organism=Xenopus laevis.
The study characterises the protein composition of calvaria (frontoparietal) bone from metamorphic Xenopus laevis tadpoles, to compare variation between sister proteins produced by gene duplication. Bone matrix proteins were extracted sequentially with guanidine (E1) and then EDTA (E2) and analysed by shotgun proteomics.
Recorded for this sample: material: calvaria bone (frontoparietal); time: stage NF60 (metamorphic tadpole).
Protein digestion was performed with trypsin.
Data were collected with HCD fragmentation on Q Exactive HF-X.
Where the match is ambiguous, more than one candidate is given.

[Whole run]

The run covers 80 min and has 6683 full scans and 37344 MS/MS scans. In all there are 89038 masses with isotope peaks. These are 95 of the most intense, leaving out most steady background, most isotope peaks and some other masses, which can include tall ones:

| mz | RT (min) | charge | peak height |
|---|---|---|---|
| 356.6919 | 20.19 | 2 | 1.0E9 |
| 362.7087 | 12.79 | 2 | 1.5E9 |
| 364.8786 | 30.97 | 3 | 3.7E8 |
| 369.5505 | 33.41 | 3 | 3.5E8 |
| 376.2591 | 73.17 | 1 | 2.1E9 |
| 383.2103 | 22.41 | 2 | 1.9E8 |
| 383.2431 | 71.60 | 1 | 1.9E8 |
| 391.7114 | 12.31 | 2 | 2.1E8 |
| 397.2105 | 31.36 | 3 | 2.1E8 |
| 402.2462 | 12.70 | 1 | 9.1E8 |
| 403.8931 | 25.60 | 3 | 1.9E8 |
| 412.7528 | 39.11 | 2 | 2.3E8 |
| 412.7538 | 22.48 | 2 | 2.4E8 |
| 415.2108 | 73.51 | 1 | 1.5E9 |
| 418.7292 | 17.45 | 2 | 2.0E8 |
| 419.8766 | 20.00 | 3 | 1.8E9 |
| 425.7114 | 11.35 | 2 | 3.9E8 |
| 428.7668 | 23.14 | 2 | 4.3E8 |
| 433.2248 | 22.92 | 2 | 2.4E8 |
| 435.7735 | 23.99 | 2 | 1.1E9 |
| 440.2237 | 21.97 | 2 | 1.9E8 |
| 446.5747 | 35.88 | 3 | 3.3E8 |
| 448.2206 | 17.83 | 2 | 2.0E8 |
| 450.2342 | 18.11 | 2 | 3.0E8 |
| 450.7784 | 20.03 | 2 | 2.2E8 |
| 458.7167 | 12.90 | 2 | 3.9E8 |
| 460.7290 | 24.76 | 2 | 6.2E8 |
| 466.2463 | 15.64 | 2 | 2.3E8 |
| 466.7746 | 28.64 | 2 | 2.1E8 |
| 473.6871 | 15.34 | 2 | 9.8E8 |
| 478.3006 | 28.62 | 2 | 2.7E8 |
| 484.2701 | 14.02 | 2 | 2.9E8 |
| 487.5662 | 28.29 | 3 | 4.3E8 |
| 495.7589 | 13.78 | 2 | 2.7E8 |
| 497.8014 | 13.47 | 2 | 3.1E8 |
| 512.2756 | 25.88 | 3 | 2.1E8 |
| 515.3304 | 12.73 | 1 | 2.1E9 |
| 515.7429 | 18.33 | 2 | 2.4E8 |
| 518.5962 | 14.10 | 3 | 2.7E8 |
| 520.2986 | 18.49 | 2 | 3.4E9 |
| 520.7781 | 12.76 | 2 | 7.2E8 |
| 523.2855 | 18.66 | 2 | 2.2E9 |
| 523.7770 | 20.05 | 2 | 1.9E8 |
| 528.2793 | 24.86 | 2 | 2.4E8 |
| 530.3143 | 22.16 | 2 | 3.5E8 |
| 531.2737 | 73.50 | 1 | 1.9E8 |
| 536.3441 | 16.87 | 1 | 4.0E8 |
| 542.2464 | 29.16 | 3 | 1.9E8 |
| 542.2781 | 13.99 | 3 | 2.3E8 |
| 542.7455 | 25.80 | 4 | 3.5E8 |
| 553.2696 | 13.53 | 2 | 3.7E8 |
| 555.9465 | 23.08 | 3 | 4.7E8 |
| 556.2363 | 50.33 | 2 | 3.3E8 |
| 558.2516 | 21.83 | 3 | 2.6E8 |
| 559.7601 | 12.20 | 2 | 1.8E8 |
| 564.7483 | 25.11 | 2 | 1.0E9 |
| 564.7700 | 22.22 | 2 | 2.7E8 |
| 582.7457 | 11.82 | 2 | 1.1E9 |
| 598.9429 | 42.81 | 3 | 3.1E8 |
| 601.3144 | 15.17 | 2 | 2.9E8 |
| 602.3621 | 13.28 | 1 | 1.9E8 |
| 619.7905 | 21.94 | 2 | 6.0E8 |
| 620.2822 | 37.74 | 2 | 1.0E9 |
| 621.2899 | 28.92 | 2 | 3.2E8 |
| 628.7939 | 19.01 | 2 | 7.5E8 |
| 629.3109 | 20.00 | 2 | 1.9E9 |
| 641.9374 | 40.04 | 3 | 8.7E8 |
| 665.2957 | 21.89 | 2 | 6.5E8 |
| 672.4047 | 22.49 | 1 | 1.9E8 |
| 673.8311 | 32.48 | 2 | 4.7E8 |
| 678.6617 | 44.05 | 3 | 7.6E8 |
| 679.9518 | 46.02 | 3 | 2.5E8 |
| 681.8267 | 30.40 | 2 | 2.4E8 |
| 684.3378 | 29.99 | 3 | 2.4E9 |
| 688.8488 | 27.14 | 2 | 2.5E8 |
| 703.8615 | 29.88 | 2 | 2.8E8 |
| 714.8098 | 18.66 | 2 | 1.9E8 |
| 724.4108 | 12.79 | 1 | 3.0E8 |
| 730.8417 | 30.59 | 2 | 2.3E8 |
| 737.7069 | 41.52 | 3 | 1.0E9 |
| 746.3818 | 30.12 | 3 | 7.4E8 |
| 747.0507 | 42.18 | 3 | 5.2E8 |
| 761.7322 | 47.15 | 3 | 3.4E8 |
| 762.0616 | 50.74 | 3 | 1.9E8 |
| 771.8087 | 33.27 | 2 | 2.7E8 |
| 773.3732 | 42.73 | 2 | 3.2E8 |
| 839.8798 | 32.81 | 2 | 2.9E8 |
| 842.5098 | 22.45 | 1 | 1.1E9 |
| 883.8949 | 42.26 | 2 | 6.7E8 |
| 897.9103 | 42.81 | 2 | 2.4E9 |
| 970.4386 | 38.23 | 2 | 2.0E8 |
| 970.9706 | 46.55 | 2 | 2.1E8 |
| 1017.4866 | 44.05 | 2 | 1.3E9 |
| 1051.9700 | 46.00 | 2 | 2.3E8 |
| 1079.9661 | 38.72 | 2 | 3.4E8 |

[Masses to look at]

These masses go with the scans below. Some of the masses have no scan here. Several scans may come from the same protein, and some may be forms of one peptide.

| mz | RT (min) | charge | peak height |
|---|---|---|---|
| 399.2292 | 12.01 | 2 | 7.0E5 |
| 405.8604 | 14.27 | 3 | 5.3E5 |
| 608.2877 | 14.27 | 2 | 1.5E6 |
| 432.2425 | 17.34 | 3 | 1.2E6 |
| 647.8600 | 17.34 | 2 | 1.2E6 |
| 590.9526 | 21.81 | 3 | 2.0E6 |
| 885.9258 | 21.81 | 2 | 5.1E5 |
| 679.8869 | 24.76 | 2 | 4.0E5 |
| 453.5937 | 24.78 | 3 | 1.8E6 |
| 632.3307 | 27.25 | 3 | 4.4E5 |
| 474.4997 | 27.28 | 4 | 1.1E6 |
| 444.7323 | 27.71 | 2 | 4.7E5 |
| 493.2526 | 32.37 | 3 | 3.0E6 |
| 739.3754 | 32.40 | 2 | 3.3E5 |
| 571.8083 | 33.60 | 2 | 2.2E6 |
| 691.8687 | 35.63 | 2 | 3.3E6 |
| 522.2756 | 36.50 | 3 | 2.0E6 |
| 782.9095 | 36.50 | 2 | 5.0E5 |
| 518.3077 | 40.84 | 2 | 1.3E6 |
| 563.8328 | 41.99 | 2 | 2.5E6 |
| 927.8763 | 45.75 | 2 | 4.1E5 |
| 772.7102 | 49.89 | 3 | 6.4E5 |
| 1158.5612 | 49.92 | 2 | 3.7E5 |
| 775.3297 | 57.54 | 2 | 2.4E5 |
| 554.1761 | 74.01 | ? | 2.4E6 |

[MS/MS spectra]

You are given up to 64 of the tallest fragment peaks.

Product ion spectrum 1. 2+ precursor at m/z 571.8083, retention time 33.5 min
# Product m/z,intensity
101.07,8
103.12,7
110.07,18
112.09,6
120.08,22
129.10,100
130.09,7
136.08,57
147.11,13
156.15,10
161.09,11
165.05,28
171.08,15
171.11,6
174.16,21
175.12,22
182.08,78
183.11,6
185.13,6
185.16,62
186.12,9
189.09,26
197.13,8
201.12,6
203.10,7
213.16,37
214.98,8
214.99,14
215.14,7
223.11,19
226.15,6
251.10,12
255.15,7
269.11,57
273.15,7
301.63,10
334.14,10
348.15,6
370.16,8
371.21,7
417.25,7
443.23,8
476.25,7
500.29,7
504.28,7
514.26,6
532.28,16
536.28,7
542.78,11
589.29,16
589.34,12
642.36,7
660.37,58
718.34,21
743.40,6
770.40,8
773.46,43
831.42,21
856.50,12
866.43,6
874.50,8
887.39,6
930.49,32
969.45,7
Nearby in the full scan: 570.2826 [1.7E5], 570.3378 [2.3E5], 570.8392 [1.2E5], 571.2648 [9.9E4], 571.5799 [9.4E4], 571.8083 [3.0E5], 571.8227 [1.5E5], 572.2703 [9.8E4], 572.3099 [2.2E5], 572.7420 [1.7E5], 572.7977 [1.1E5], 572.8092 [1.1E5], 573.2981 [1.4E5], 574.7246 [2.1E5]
Ranking: {"KPYSIAITSY": "99%"}
Fragment annotation: {"136.08": "imm(Y)", "182.08": "y1", "226.15": "b2", "251.10": "y2-H2O", "269.11": "y2", "348.15": "int PYS", "370.16": "y3", "371.21": "b3-H2O", "476.25": "b4", "532.28": "int PYSIA", "589.34": "b5", "642.36": "b6-H2O", "660.37": "b6", "773.46": "b7", "856.50": "b8-H2O", "874.50": "b8"}

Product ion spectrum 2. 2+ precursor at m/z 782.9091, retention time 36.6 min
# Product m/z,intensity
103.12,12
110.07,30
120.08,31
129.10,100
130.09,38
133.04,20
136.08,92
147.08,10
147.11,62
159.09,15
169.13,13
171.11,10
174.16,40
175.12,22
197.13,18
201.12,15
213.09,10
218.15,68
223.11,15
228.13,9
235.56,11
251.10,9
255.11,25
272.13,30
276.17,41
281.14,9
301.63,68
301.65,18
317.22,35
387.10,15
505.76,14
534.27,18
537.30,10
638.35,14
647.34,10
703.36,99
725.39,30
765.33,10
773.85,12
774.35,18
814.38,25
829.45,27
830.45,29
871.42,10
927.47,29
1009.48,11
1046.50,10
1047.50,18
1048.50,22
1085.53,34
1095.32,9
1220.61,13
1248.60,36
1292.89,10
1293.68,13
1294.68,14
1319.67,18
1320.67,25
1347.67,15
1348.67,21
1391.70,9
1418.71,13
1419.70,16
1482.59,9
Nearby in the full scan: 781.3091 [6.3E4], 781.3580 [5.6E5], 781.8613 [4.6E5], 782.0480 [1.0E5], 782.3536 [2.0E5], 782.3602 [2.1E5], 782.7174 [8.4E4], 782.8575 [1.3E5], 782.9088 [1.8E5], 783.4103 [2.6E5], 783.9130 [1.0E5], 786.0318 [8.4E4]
Ranking: {"DRPASTWLTGYVAK": "99%"}
Fragment annotation: {"129.10": "y1-H2O", "130.09": "y1-NH3", "136.08": "imm(Y)", "147.11": "y1", "159.09": "imm(W)", "171.11": "int VA", "201.12": "y2-NH3", "218.15": "y2", "255.11": "b2-NH3", "272.13": "b2", "317.22": "y3", "505.76": "b9-H2O 2+", "534.27": "b10-H2O 2+", "537.30": "y5", "638.35": "y6", "647.34": "y12 2+", "725.39": "y13 2+", "814.38": "b7", "927.47": "b8", "1085.53": "b10", "1220.61": "a11", "1248.60": "b11", "1293.68": "y12", "1294.68": "y12 iso1", "1319.67": "a12", "1320.67": "a12 iso1", "1347.67": "b12", "1348.67": "b12 iso1", "1418.71": "b13", "1419.70": "b13 iso1"}

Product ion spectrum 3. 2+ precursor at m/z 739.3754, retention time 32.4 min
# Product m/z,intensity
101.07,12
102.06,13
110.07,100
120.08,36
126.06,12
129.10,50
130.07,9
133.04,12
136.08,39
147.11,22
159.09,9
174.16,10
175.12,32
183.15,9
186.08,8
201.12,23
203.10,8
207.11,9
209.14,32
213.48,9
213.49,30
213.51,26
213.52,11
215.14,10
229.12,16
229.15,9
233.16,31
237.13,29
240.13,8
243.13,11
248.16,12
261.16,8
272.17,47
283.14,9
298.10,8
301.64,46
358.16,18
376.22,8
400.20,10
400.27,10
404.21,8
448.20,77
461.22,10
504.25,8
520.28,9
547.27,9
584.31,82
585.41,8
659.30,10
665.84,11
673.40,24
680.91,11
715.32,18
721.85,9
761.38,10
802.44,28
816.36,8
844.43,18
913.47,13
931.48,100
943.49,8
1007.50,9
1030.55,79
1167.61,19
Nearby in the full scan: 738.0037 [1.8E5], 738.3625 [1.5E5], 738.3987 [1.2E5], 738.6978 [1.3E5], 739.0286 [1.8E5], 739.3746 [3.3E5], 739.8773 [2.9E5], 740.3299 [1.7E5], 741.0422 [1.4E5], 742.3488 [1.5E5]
Ranking: {"FYHVEEGSALLGR": "99%"}
Fragment annotation: {"102.06": "imm(E)", "110.07": "imm(H)", "120.08": "imm(F)", "136.08": "imm(Y)", "175.12": "y1", "201.12": "int VE-CO", "209.14": "int HV-CO", "229.12": "int VE", "237.13": "int HV", "283.14": "a2", "358.16": "int VEE", "400.20": "int YHV", "448.20": "b3", "547.27": "b4", "584.31": "y11 2+", "665.84": "y12 2+", "673.40": "y7", "802.44": "y8", "913.47": "y9-H2O", "931.48": "y9", "1030.55": "y10", "1167.61": "y11"}

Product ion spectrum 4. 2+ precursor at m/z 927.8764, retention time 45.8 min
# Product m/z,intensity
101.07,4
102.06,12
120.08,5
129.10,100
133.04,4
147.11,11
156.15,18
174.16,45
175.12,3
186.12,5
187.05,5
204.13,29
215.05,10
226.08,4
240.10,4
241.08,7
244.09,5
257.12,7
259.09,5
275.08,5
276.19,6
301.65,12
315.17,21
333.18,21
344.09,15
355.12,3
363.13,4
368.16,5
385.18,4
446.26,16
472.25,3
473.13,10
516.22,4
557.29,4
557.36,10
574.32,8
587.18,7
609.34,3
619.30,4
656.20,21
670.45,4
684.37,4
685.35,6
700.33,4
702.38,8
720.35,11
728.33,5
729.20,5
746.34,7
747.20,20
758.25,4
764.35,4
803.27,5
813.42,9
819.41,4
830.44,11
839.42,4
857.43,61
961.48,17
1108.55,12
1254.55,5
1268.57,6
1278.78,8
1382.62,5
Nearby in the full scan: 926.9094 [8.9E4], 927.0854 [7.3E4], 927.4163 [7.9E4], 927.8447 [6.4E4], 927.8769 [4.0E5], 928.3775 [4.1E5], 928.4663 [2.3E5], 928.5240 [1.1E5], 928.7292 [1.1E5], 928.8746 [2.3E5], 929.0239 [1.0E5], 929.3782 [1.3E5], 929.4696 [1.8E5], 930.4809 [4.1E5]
Ranking: {"C[Pyro-carbamidomethyl]AEENC[Carbamidomethyl]FMQQQIEGK": "75%", "anything else": "25%"}
Fragment annotation: {"101.07": "imm(Q)", "102.06": "imm(E)", "120.08": "imm(F)", "129.10": "y1-H2O", "133.04": "imm(C(cam))", "147.11": "y1", "186.12": "y2-H2O", "187.05": "a2", "204.13": "y2", "215.05": "b2", "315.17": "y3-H2O", "333.18": "y3", "344.09": "b3", "385.18": "int QQQ", "446.26": "y4", "473.13": "b4", "516.22": "int MQQQ", "557.29": "y5-NH3", "574.32": "y5", "587.18": "b5", "684.37": "y6-H2O", "685.35": "y6-NH3", "702.38": "y6", "729.20": "b6-H2O", "747.20": "b6", "813.42": "y7-NH3", "830.44": "y7", "961.48": "y8", "1108.55": "y9", "1268.57": "y10", "1382.62": "y11"}

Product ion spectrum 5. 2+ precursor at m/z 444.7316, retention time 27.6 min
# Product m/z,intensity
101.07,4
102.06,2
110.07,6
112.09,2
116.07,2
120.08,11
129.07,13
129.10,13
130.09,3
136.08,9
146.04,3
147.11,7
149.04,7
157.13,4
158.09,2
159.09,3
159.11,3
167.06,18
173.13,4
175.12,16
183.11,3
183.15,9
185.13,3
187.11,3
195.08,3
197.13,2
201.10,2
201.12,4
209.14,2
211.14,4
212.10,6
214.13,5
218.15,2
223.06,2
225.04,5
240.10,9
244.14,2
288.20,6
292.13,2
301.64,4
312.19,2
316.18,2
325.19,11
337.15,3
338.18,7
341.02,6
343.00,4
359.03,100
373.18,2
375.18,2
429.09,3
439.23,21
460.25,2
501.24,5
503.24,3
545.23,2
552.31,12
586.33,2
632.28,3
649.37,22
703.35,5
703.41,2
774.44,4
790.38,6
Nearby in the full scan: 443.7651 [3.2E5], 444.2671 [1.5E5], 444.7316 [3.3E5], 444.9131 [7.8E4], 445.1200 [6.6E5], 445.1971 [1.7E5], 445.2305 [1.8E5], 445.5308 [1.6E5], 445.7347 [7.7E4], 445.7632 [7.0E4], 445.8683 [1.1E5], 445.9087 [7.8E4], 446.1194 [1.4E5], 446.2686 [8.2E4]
Ranking: {"[Gln->pyro-Glu]-QQPLTYR": "80%", "anything else": "20%"}
Fragment annotation: {"101.07": "imm(Q)", "112.09": "imm(R-NH3)", "136.08": "imm(Y)", "158.09": "y1-NH3", "175.12": "y1", "212.10": "a2", "240.10": "b2", "312.19": "int PLT", "316.18": "y5-H2O 2+", "325.19": "y5 2+", "337.15": "b3", "338.18": "y2", "439.23": "y3", "552.31": "y4", "649.37": "y5"}

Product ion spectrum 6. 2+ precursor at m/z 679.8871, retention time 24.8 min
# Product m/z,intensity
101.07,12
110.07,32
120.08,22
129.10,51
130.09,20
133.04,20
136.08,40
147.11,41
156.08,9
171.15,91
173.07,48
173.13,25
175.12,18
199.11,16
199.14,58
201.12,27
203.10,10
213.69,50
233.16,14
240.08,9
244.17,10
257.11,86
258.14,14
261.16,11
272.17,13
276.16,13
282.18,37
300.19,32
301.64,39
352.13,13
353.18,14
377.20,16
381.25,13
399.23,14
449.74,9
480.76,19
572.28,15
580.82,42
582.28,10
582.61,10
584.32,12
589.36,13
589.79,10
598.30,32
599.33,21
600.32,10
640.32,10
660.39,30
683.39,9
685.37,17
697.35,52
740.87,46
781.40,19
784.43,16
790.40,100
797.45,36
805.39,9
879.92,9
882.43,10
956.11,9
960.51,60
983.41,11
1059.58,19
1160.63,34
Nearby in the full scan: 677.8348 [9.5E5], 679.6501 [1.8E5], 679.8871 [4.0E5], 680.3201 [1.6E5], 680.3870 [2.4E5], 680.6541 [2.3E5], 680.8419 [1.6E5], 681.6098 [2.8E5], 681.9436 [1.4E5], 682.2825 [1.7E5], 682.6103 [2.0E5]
Ranking: {"VVTVYHALVTEK": "99%"}
Fragment annotation: {"110.07": "imm(H)", "129.10": "y1-H2O", "130.09": "y1-NH3", "136.08": "imm(Y)", "147.11": "y1", "171.15": "a2", "173.13": "int VT-CO", "199.14": "b2", "201.12": "int VT", "258.14": "y2-H2O", "276.16": "y2", "282.18": "b3-H2O", "300.19": "b3", "377.20": "y3", "381.25": "b4-H2O", "399.23": "y7 2+", "480.76": "y8 2+", "580.82": "y10 2+", "589.36": "y5", "660.39": "y6", "797.45": "y7", "960.51": "y8", "1059.58": "y9", "1160.63": "y10"}

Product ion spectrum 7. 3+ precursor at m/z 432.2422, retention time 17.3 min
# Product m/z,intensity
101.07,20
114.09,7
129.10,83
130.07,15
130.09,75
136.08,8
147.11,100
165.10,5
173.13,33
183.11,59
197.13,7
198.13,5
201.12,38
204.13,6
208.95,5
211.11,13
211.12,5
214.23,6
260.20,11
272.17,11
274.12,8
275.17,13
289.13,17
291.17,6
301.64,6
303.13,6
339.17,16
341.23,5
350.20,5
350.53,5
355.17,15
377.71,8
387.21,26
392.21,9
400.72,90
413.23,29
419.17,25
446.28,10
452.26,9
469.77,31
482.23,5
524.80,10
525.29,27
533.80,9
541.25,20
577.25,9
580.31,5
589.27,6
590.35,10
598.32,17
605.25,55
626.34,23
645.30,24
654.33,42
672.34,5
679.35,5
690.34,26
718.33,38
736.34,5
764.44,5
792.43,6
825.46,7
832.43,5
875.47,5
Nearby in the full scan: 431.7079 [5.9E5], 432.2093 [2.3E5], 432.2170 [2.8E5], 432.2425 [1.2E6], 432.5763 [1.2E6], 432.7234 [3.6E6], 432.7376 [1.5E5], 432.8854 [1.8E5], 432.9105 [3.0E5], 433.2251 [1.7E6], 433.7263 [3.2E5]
Ranking: {"EVQLARPPEGAK": "99%"}
Fragment annotation: {"101.07": "imm(Q)", "129.10": "y1-H2O", "130.09": "y1-NH3", "147.11": "y1", "201.12": "a2", "211.11": "b2-H2O", "275.17": "y3", "339.17": "b3-H2O", "341.23": "int LAR", "377.71": "y7 2+", "413.23": "y8 2+", "469.77": "y9 2+", "524.80": "y10-H2O 2+", "525.29": "y10-NH3 2+", "533.80": "y10 2+", "580.31": "y6-H2O", "598.32": "y6", "825.46": "y8"}

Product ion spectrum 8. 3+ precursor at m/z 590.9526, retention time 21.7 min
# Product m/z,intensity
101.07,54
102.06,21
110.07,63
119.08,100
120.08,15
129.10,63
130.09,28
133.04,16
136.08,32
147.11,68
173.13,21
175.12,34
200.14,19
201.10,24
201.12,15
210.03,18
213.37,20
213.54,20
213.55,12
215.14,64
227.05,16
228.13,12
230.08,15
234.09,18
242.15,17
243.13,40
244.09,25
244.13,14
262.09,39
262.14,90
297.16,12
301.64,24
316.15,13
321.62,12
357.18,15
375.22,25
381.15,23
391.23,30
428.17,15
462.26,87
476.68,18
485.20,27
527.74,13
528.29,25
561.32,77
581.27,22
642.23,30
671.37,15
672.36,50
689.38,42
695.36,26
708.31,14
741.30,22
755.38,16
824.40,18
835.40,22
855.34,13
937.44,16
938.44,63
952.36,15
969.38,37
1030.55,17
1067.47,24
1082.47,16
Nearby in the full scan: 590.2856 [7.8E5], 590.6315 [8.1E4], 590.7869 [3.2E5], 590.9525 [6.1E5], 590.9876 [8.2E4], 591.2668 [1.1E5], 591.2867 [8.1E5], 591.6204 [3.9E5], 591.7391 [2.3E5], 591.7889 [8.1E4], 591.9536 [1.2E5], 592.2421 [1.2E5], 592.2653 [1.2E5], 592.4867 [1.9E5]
Ranking: {"TC[Carbamidomethyl]NEHVNNLQVSIDK": "99%"}
Fragment annotation: {"101.07": "imm(Q)", "102.06": "imm(E)", "110.07": "imm(H)", "129.10": "y1-H2O", "130.09": "y1-NH3", "133.04": "imm(C(cam))", "147.11": "y1", "173.13": "int SI-CO", "200.14": "int NL-CO", "201.12": "int SI", "228.13": "int NL", "234.09": "a2", "242.15": "int LQ", "244.09": "int NE", "244.13": "y2-H2O", "262.09": "b2", "262.14": "y2", "316.15": "int SID", "321.62": "b5 2+", "375.22": "y3", "381.15": "int NEH", "428.17": "b7 2+", "462.26": "y4", "476.68": "b8-NH3 2+", "485.20": "b8 2+", "561.32": "y5", "642.23": "b5", "671.37": "y6-H2O", "672.36": "y6-NH3", "689.38": "y6", "741.30": "b6", "755.38": "y13 2+", "835.40": "y14 2+", "855.34": "b7", "952.36": "b8-NH3", "969.38": "b8", "1030.55": "y9", "1082.47": "b9"}

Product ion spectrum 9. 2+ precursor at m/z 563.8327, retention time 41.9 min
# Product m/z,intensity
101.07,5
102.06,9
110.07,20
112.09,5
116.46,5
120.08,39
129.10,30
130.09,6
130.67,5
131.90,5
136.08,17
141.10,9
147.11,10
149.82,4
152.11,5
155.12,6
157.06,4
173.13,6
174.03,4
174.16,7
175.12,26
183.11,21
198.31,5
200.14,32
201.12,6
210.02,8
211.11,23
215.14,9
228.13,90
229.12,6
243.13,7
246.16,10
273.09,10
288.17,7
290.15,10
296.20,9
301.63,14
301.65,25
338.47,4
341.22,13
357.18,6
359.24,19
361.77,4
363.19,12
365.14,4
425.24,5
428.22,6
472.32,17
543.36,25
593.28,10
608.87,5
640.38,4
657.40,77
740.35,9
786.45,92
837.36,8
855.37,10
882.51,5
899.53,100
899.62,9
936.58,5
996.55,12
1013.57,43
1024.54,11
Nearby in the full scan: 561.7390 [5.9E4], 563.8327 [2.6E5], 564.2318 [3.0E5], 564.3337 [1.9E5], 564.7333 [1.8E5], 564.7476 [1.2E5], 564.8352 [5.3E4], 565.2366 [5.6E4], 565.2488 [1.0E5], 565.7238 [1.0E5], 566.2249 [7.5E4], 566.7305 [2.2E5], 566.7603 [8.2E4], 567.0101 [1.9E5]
Ranking: {"INLENALLAR": "99%"}
Fragment annotation: {"102.06": "imm(E)", "112.09": "imm(R-NH3)", "175.12": "y1", "200.14": "a2", "211.11": "b2-NH3", "215.14": "int LE-CO", "228.13": "b2", "243.13": "int LE", "246.16": "y2", "341.22": "b3", "357.18": "int NLE", "359.24": "y3", "428.22": "int LENA", "472.32": "y4", "543.36": "y5", "640.38": "y6-NH3", "657.40": "y6", "786.45": "y7", "882.51": "y8-NH3", "899.53": "y8", "996.55": "y9-NH3", "1013.57": "y9"}

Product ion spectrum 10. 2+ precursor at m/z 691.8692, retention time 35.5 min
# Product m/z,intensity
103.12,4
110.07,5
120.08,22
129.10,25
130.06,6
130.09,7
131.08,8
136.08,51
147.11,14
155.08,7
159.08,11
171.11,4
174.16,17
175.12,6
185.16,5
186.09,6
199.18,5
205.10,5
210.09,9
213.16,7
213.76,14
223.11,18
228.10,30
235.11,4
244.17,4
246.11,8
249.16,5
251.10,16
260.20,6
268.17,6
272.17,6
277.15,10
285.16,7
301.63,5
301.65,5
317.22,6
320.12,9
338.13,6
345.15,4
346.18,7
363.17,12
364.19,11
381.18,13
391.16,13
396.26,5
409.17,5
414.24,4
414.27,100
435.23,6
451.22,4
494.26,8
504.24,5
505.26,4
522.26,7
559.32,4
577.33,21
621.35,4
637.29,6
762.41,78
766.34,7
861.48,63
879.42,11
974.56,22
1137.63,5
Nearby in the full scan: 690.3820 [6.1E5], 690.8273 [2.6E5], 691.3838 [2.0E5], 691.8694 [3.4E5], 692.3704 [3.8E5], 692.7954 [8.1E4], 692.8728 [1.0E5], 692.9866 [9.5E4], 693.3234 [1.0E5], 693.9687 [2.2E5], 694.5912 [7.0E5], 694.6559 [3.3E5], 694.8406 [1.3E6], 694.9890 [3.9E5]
Ranking: {"ASSYLVGQYPGLK": "99%"}
Fragment annotation: {"129.10": "y1-H2O", "130.09": "y1-NH3", "131.08": "a2", "136.08": "imm(Y)", "147.11": "y1", "155.08": "int PG", "159.08": "b2", "171.11": "int GL", "185.16": "int LV-CO", "186.09": "int GQ", "213.16": "int LV", "223.11": "int SY-CO", "228.10": "b3-H2O", "246.11": "b3", "249.16": "int YL-CO", "251.10": "int SY", "260.20": "y2", "268.17": "int PGL", "277.15": "int YL", "285.16": "int VGQ", "317.22": "y3", "320.12": "int SSY-H2O", "338.13": "int SSY", "346.18": "int SYL-H2O", "364.19": "int SYL", "381.18": "a4", "391.16": "b4-H2O", "396.26": "y4-H2O", "409.17": "b4", "414.27": "y4", "451.22": "int SSYL", "494.26": "a5", "504.24": "b5-H2O", "522.26": "b5", "577.33": "y5", "762.41": "y7", "861.48": "y8", "974.56": "y9", "1137.63": "y10"}

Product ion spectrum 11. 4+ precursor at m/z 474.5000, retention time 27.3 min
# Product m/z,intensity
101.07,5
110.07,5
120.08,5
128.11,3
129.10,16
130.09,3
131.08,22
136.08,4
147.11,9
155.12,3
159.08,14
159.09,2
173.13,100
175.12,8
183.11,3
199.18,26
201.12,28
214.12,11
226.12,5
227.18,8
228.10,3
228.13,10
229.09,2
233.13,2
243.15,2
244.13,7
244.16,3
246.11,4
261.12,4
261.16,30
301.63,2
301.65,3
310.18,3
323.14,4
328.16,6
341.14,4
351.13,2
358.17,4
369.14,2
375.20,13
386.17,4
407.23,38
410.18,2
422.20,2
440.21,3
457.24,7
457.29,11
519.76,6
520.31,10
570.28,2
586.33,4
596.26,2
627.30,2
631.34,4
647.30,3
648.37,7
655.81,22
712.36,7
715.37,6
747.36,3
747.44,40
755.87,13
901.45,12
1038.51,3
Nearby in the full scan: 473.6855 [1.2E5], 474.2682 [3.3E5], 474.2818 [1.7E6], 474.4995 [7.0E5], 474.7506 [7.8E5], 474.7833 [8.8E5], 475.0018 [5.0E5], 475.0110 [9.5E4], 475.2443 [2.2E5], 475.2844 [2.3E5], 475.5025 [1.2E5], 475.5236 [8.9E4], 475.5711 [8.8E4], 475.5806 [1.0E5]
Ranking: {"LLSASIGNTHWEEPGKR": "99%"}
Fragment annotation: {"110.07": "imm(H)", "159.09": "imm(W)", "175.12": "y1", "199.18": "a2", "227.18": "b2", "228.10": "int SAS-H2O", "246.11": "int SAS", "410.18": "int GNTH", "457.29": "y4", "519.76": "y8 2+", "570.28": "y9 2+", "586.33": "y5", "627.30": "y10 2+", "647.30": "y11-NH3 2+", "655.81": "y11 2+", "712.36": "y12 2+", "715.37": "y6", "747.36": "y13-NH3 2+", "755.87": "y13 2+", "901.45": "y7", "1038.51": "y8"}

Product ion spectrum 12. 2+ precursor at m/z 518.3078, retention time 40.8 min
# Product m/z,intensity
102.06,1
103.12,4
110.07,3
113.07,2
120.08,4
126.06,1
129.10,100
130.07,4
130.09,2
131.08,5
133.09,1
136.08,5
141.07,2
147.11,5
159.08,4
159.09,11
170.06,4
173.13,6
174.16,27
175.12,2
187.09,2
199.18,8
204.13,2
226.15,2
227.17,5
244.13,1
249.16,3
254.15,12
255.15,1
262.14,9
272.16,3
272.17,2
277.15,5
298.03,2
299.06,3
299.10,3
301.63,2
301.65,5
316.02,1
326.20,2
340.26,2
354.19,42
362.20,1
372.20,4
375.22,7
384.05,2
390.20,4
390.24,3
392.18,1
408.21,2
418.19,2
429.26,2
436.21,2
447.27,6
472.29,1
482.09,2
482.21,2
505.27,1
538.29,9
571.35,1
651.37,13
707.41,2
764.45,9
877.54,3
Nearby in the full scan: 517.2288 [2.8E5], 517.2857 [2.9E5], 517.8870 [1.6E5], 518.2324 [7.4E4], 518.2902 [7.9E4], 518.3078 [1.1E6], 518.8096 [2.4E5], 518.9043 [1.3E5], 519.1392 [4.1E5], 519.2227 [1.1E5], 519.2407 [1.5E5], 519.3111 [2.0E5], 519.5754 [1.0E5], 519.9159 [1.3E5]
Ranking: {"GTLILYLDK": "99%"}
Fragment annotation: {"129.10": "y1-H2O", "130.09": "y1-NH3", "131.08": "a2", "136.08": "imm(Y)", "141.07": "b2-H2O", "147.11": "y1", "159.08": "b2", "244.13": "y2-H2O", "254.15": "b3-H2O", "262.14": "y2", "272.16": "b3", "340.26": "int LIL", "375.22": "y3", "390.24": "int ILY", "392.18": "int YLD", "505.27": "int LYLD", "538.29": "y4", "651.37": "y5", "764.45": "y6", "877.54": "y7"}

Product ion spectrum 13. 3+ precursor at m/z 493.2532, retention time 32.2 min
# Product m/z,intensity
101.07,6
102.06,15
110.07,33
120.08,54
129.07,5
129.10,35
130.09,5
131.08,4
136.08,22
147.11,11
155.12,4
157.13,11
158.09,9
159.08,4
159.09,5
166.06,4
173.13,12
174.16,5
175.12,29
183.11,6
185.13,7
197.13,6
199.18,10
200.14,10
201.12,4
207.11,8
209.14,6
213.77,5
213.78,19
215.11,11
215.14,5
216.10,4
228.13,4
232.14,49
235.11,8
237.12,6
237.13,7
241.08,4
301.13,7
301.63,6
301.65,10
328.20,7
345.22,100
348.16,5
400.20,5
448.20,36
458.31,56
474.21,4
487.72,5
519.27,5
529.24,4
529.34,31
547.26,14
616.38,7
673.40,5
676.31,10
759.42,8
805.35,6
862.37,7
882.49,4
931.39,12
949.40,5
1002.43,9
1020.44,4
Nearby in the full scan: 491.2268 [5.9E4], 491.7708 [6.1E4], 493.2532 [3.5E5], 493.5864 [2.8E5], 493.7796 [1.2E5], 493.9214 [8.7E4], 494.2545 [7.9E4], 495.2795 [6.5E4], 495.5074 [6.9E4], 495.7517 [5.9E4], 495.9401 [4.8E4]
Same neutral mass as scan 3, in a different charge state and at about the same time. Shared peaks include that scan's b3, b4, y1 and y7.
Ranking: {"FYHVEEGSALLGR": "99%"}
Fragment annotation: {"102.06": "imm(E)", "110.07": "imm(H)", "120.08": "imm(F)", "131.08": "int SA-CO", "136.08": "imm(Y)", "157.13": "int AL-CO", "158.09": "y1-NH3", "159.08": "int SA", "175.12": "y1", "185.13": "int AL", "209.14": "int HV-CO", "215.11": "y2-NH3", "216.10": "int GSA", "232.14": "y2", "237.13": "int HV", "301.13": "int YH", "328.20": "y3-NH3", "345.22": "y3", "400.20": "int YHV", "448.20": "b3", "458.31": "y4", "519.27": "a4", "529.24": "int YHVE", "529.34": "y5", "547.26": "b4", "616.38": "y6", "673.40": "y7", "676.31": "b5", "805.35": "b6", "862.37": "b7", "931.39": "b8-H2O", "949.40": "b8", "1002.43": "b9-H2O", "1020.44": "b9"}

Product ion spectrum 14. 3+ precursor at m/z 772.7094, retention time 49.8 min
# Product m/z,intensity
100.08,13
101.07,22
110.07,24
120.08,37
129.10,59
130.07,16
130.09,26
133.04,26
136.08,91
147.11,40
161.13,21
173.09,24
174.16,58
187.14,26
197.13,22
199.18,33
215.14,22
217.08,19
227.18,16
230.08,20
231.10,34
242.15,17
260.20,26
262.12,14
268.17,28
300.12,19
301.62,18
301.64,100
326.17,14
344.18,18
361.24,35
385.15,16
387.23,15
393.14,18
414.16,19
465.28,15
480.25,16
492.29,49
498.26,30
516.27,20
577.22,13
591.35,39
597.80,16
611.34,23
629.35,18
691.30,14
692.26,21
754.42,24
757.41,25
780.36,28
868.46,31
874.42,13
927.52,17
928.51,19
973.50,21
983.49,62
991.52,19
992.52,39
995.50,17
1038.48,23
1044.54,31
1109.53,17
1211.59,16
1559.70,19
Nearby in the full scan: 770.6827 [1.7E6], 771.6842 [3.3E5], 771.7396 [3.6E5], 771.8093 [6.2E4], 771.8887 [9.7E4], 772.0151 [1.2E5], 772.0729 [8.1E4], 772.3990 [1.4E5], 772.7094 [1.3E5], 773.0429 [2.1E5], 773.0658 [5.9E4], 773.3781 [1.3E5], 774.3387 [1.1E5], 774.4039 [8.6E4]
Ranking: {"ATLTELQPSDNYDNYVMTIK": "99%"}
Fragment annotation: {"101.07": "imm(Q)", "129.10": "y1-H2O", "130.09": "y1-NH3", "136.08": "imm(Y)", "147.11": "y1", "173.09": "b2", "260.20": "y2", "268.17": "b3-H2O", "300.12": "int PSD", "326.17": "int LTE-H2O", "344.18": "int LTE", "361.24": "y3", "387.23": "b4", "393.14": "int DNY", "414.16": "int PSDN", "492.29": "y4", "498.26": "b5-H2O", "516.27": "b5", "577.22": "int PSDNY", "591.35": "y5", "611.34": "b6-H2O", "629.35": "b6", "692.26": "int PSDNYD", "754.42": "y6", "757.41": "b7", "780.36": "y13 2+", "868.46": "y7", "983.49": "y8", "1559.70": "y13"}

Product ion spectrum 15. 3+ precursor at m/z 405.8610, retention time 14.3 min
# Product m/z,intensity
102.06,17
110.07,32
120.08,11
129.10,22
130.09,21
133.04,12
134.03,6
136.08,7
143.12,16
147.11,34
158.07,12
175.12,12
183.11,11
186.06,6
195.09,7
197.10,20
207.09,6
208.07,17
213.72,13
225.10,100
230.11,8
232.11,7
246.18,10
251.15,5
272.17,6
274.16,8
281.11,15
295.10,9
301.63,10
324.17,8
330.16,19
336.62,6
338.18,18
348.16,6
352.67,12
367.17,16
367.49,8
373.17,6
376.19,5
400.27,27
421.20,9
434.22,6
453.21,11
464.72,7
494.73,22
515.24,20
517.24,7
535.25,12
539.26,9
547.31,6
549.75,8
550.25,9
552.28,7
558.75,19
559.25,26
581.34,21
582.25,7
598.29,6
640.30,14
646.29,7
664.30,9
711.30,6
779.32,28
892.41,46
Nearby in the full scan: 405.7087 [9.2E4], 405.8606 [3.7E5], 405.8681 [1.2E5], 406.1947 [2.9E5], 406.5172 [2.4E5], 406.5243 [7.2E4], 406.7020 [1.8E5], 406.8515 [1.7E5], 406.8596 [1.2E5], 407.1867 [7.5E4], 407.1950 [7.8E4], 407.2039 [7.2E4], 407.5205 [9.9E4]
Ranking: {"VSHIDEEC[Carbamidomethyl]VK": "99%"}
Fragment annotation: {"102.06": "imm(E)", "110.07": "imm(H)", "129.10": "y1-H2O", "130.09": "y1-NH3", "133.04": "imm(C(cam))", "147.11": "y1", "246.18": "y2", "324.17": "b3", "338.18": "int SHI", "453.21": "int SHID", "515.24": "y8 2+", "517.24": "y4-H2O", "535.25": "y4", "549.75": "y9-H2O 2+", "550.25": "y9-H2O 2+ iso1", "552.28": "b5", "558.75": "y9 2+", "559.25": "y9 2+ iso1", "646.29": "y5-H2O", "664.30": "y5", "779.32": "y6", "892.41": "y7"}

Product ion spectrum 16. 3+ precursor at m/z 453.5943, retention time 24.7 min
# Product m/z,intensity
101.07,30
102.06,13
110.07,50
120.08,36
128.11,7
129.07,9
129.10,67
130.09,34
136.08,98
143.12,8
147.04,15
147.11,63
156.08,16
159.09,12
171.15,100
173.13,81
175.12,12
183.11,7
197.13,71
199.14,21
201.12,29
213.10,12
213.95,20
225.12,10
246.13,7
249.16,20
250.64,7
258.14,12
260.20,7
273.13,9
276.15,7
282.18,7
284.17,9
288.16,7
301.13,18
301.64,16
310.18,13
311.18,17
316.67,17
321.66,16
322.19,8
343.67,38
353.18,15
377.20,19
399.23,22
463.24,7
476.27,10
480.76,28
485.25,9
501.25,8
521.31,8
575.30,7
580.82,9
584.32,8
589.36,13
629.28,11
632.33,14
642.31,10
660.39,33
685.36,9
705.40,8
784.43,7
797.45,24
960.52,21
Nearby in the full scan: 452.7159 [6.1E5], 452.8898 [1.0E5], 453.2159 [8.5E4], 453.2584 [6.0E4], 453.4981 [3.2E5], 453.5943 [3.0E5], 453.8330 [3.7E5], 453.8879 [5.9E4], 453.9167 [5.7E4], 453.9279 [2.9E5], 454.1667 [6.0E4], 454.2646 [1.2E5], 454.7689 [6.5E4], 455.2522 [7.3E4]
The same neutral mass as scan 6, at another charge and at about the same time. Shared peaks include scan 6's y3, y5, y6, y7, y7 2+, y8, y8 2+ and y10 2+.
Ranking: {"VVTVYHALVTEK": "99%"}
Fragment annotation: {"102.06": "imm(E)", "110.07": "imm(H)", "129.10": "y1-H2O", "130.09": "y1-NH3", "136.08": "imm(Y)", "147.11": "y1", "171.15": "a2", "173.13": "int VT-CO", "183.11": "int VT-H2O", "199.14": "b2", "201.12": "int VT", "258.14": "y2-H2O", "273.13": "int YH-CO", "276.15": "y2", "282.18": "b3-H2O", "301.13": "int YH", "322.19": "y6-NH3 2+", "377.20": "y3", "399.23": "y7 2+", "476.27": "y4", "480.76": "y8 2+", "485.25": "int YHAL", "501.25": "int TVYH", "580.82": "y10 2+", "589.36": "y5", "660.39": "y6", "797.45": "y7", "960.52": "y8"}

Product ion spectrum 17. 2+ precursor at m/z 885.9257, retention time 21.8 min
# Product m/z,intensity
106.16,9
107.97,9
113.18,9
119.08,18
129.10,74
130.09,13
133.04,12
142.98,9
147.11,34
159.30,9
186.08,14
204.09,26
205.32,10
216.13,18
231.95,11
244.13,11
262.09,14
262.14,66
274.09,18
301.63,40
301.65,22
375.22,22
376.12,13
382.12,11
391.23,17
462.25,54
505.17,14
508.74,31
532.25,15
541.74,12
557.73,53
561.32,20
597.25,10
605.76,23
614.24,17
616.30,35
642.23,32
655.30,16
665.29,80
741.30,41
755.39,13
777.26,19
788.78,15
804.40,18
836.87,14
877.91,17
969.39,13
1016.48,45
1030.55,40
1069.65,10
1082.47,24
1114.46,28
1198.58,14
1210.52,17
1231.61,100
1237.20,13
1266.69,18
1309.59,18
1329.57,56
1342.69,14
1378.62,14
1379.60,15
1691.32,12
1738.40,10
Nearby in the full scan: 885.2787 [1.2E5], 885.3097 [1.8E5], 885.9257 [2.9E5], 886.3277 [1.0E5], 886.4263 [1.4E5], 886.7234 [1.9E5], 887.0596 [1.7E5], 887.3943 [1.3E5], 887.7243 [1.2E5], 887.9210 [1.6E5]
Same neutral mass as scan 8, at another charge and at about the same time. Recurring here: scan 8's b9, y1, y2, y3, y4, y5, y9 and y13 2+.
Ranking: {"TC[Carbamidomethyl]NEHVNNLQVSIDK": "99%"}
Fragment annotation: {"129.10": "y1-H2O", "130.09": "y1-NH3", "133.04": "imm(C(cam))", "147.11": "y1", "244.13": "y2-H2O", "262.09": "b2", "262.14": "y2", "375.22": "y3", "376.12": "b3", "462.25": "y4", "505.17": "b4", "541.74": "b9 2+", "561.32": "y5", "597.25": "b10-NH3 2+", "605.76": "b10 2+", "614.24": "a5", "642.23": "b5", "655.30": "b11 2+", "741.30": "b6", "755.39": "y13 2+", "969.39": "b8", "1030.55": "y9", "1082.47": "b9", "1210.52": "b10", "1266.69": "y11", "1309.59": "b11", "1378.62": "b12-H2O", "1379.60": "b12-NH3"}

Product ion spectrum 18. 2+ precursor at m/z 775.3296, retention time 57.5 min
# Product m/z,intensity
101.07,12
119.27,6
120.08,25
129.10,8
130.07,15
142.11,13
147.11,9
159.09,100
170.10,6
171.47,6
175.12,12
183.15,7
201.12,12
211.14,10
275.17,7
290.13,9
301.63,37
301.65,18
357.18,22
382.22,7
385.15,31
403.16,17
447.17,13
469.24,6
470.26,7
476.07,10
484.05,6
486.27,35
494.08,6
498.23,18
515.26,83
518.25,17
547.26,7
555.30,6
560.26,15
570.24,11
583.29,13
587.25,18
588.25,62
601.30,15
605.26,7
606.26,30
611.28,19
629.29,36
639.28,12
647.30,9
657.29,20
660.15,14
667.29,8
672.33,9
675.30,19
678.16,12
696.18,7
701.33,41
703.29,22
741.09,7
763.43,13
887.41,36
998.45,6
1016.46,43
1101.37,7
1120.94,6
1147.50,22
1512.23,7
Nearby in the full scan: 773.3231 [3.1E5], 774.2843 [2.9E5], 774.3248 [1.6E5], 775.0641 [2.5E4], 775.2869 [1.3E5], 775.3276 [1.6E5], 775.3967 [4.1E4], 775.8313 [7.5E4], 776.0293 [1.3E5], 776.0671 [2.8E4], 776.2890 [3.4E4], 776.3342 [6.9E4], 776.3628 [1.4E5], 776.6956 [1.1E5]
Ranking: {"DTWMEWWPNER": "99%"}
Fragment annotation: {"159.09": "imm(W)", "175.12": "y1", "385.15": "b3-H2O", "403.16": "b3", "447.17": "int WME", "498.23": "y4-NH3", "515.26": "y4", "667.29": "y9 2+", "701.33": "y5", "887.41": "y6", "998.45": "y7-H2O", "1016.46": "y7", "1147.50": "y8"}

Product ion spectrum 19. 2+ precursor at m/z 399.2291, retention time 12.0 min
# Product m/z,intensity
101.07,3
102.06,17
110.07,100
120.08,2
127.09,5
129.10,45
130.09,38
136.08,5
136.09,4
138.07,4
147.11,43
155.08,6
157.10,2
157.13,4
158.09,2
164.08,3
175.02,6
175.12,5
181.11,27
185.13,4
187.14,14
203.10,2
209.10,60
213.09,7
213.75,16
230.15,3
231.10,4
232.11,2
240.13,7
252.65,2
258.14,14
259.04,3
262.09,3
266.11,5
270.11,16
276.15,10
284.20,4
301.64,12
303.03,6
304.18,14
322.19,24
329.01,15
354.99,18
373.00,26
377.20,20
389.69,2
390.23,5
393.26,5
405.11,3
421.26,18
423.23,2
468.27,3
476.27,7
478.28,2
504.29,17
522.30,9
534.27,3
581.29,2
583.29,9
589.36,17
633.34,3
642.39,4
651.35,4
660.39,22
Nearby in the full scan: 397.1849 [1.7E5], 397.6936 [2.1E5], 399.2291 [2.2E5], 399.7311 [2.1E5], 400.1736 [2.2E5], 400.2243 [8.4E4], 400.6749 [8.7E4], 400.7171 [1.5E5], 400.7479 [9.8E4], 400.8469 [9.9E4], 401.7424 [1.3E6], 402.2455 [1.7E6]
Compared with scan 6, this peptide measures about 561.32 Da lighter. Shared peaks include scan 6's y1, y2, y3, y5 and y6.
Ranking: {"HALVTEK": "99%"}
Fragment annotation: {"102.06": "imm(E)", "110.07": "imm(H)", "129.10": "y1-H2O", "130.09": "y1-NH3", "147.11": "y1", "157.13": "int AL-CO", "181.11": "a2", "185.13": "int AL", "203.10": "int TE-CO", "209.10": "b2", "213.09": "int TE-H2O", "231.10": "int TE", "252.65": "b5-H2O 2+", "258.14": "y2-H2O", "276.15": "y2", "284.20": "int ALV", "304.18": "b3-H2O", "322.19": "b3", "377.20": "y3", "390.23": "prec-H2O 2+", "393.26": "a4", "421.26": "b4", "476.27": "y4", "504.29": "b5-H2O", "522.30": "b5", "589.36": "y5", "633.34": "b6-H2O", "642.39": "y6-H2O", "651.35": "b6", "660.39": "y6"}

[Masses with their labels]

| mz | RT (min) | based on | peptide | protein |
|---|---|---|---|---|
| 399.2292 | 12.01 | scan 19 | HALVTEK | c3.L |
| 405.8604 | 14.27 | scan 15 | VSHIDEEC[Carbamidomethyl]VK | c3.L |
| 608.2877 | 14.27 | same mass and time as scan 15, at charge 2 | VSHIDEEC[Carbamidomethyl]VK | c3.L |
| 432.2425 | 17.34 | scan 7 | EVQLARPPEGAK | c3.L |
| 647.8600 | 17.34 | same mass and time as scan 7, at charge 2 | EVQLARPPEGAK | c3.L |
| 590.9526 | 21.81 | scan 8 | TC[Carbamidomethyl]NEHVNNLQVSIDK | c3.L |
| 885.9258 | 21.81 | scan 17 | TC[Carbamidomethyl]NEHVNNLQVSIDK | c3.L |
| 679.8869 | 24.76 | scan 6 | VVTVYHALVTEK | c3.L |
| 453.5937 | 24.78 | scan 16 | VVTVYHALVTEK | c3.L |
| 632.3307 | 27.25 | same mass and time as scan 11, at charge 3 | LLSASIGNTHWEEPGKR | c3.L |
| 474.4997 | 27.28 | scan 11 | LLSASIGNTHWEEPGKR | c3.L |
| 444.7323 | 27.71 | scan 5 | [Gln->pyro-Glu]-QQPLTYR (uncertain) | c3.L, if the peptide is right |
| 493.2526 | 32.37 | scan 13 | FYHVEEGSALLGR | c3.L |
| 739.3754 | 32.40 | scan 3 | FYHVEEGSALLGR | c3.L |
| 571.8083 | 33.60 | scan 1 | KPYSIAITSY | c3.L |
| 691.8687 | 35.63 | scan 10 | ASSYLVGQYPGLK | c3.L |
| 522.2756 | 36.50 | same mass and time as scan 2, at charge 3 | DRPASTWLTGYVAK | c3.L |
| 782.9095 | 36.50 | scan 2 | DRPASTWLTGYVAK | c3.L |
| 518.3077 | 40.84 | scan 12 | GTLILYLDK | c3.L |
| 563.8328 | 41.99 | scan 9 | INLENALLAR | c3.L |
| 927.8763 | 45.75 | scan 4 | C[Pyro-carbamidomethyl]AEENC[Carbamidomethyl]FMQQQIEGK (uncertain) | c3.L, if the peptide is right |
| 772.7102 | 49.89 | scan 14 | ATLTELQPSDNYDNYVMTIK | c3.L |
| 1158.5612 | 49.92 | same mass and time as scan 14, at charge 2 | ATLTELQPSDNYDNYVMTIK | c3.L |
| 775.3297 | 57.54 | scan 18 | DTWMEWWPNER | c3.L |
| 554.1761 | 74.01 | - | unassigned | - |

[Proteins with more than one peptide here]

- Scans 1, 2, 3, 6, 7, 8, 9, 10, 11, 12, 13, 14, 15, 16, 17, 18 and 19: 14 peptides of Complement C3 (c3.L, A0A1L8H349). These scans cover residues 1069-1082, 1156-1193, 1207-1223, 1308-1317, 1341-1352, 1367-1378, 1439-1457, 1489-1501, 1545-1564 and 1623-1633 of its 1661 residues. Scans 4 and 5 may belong here too.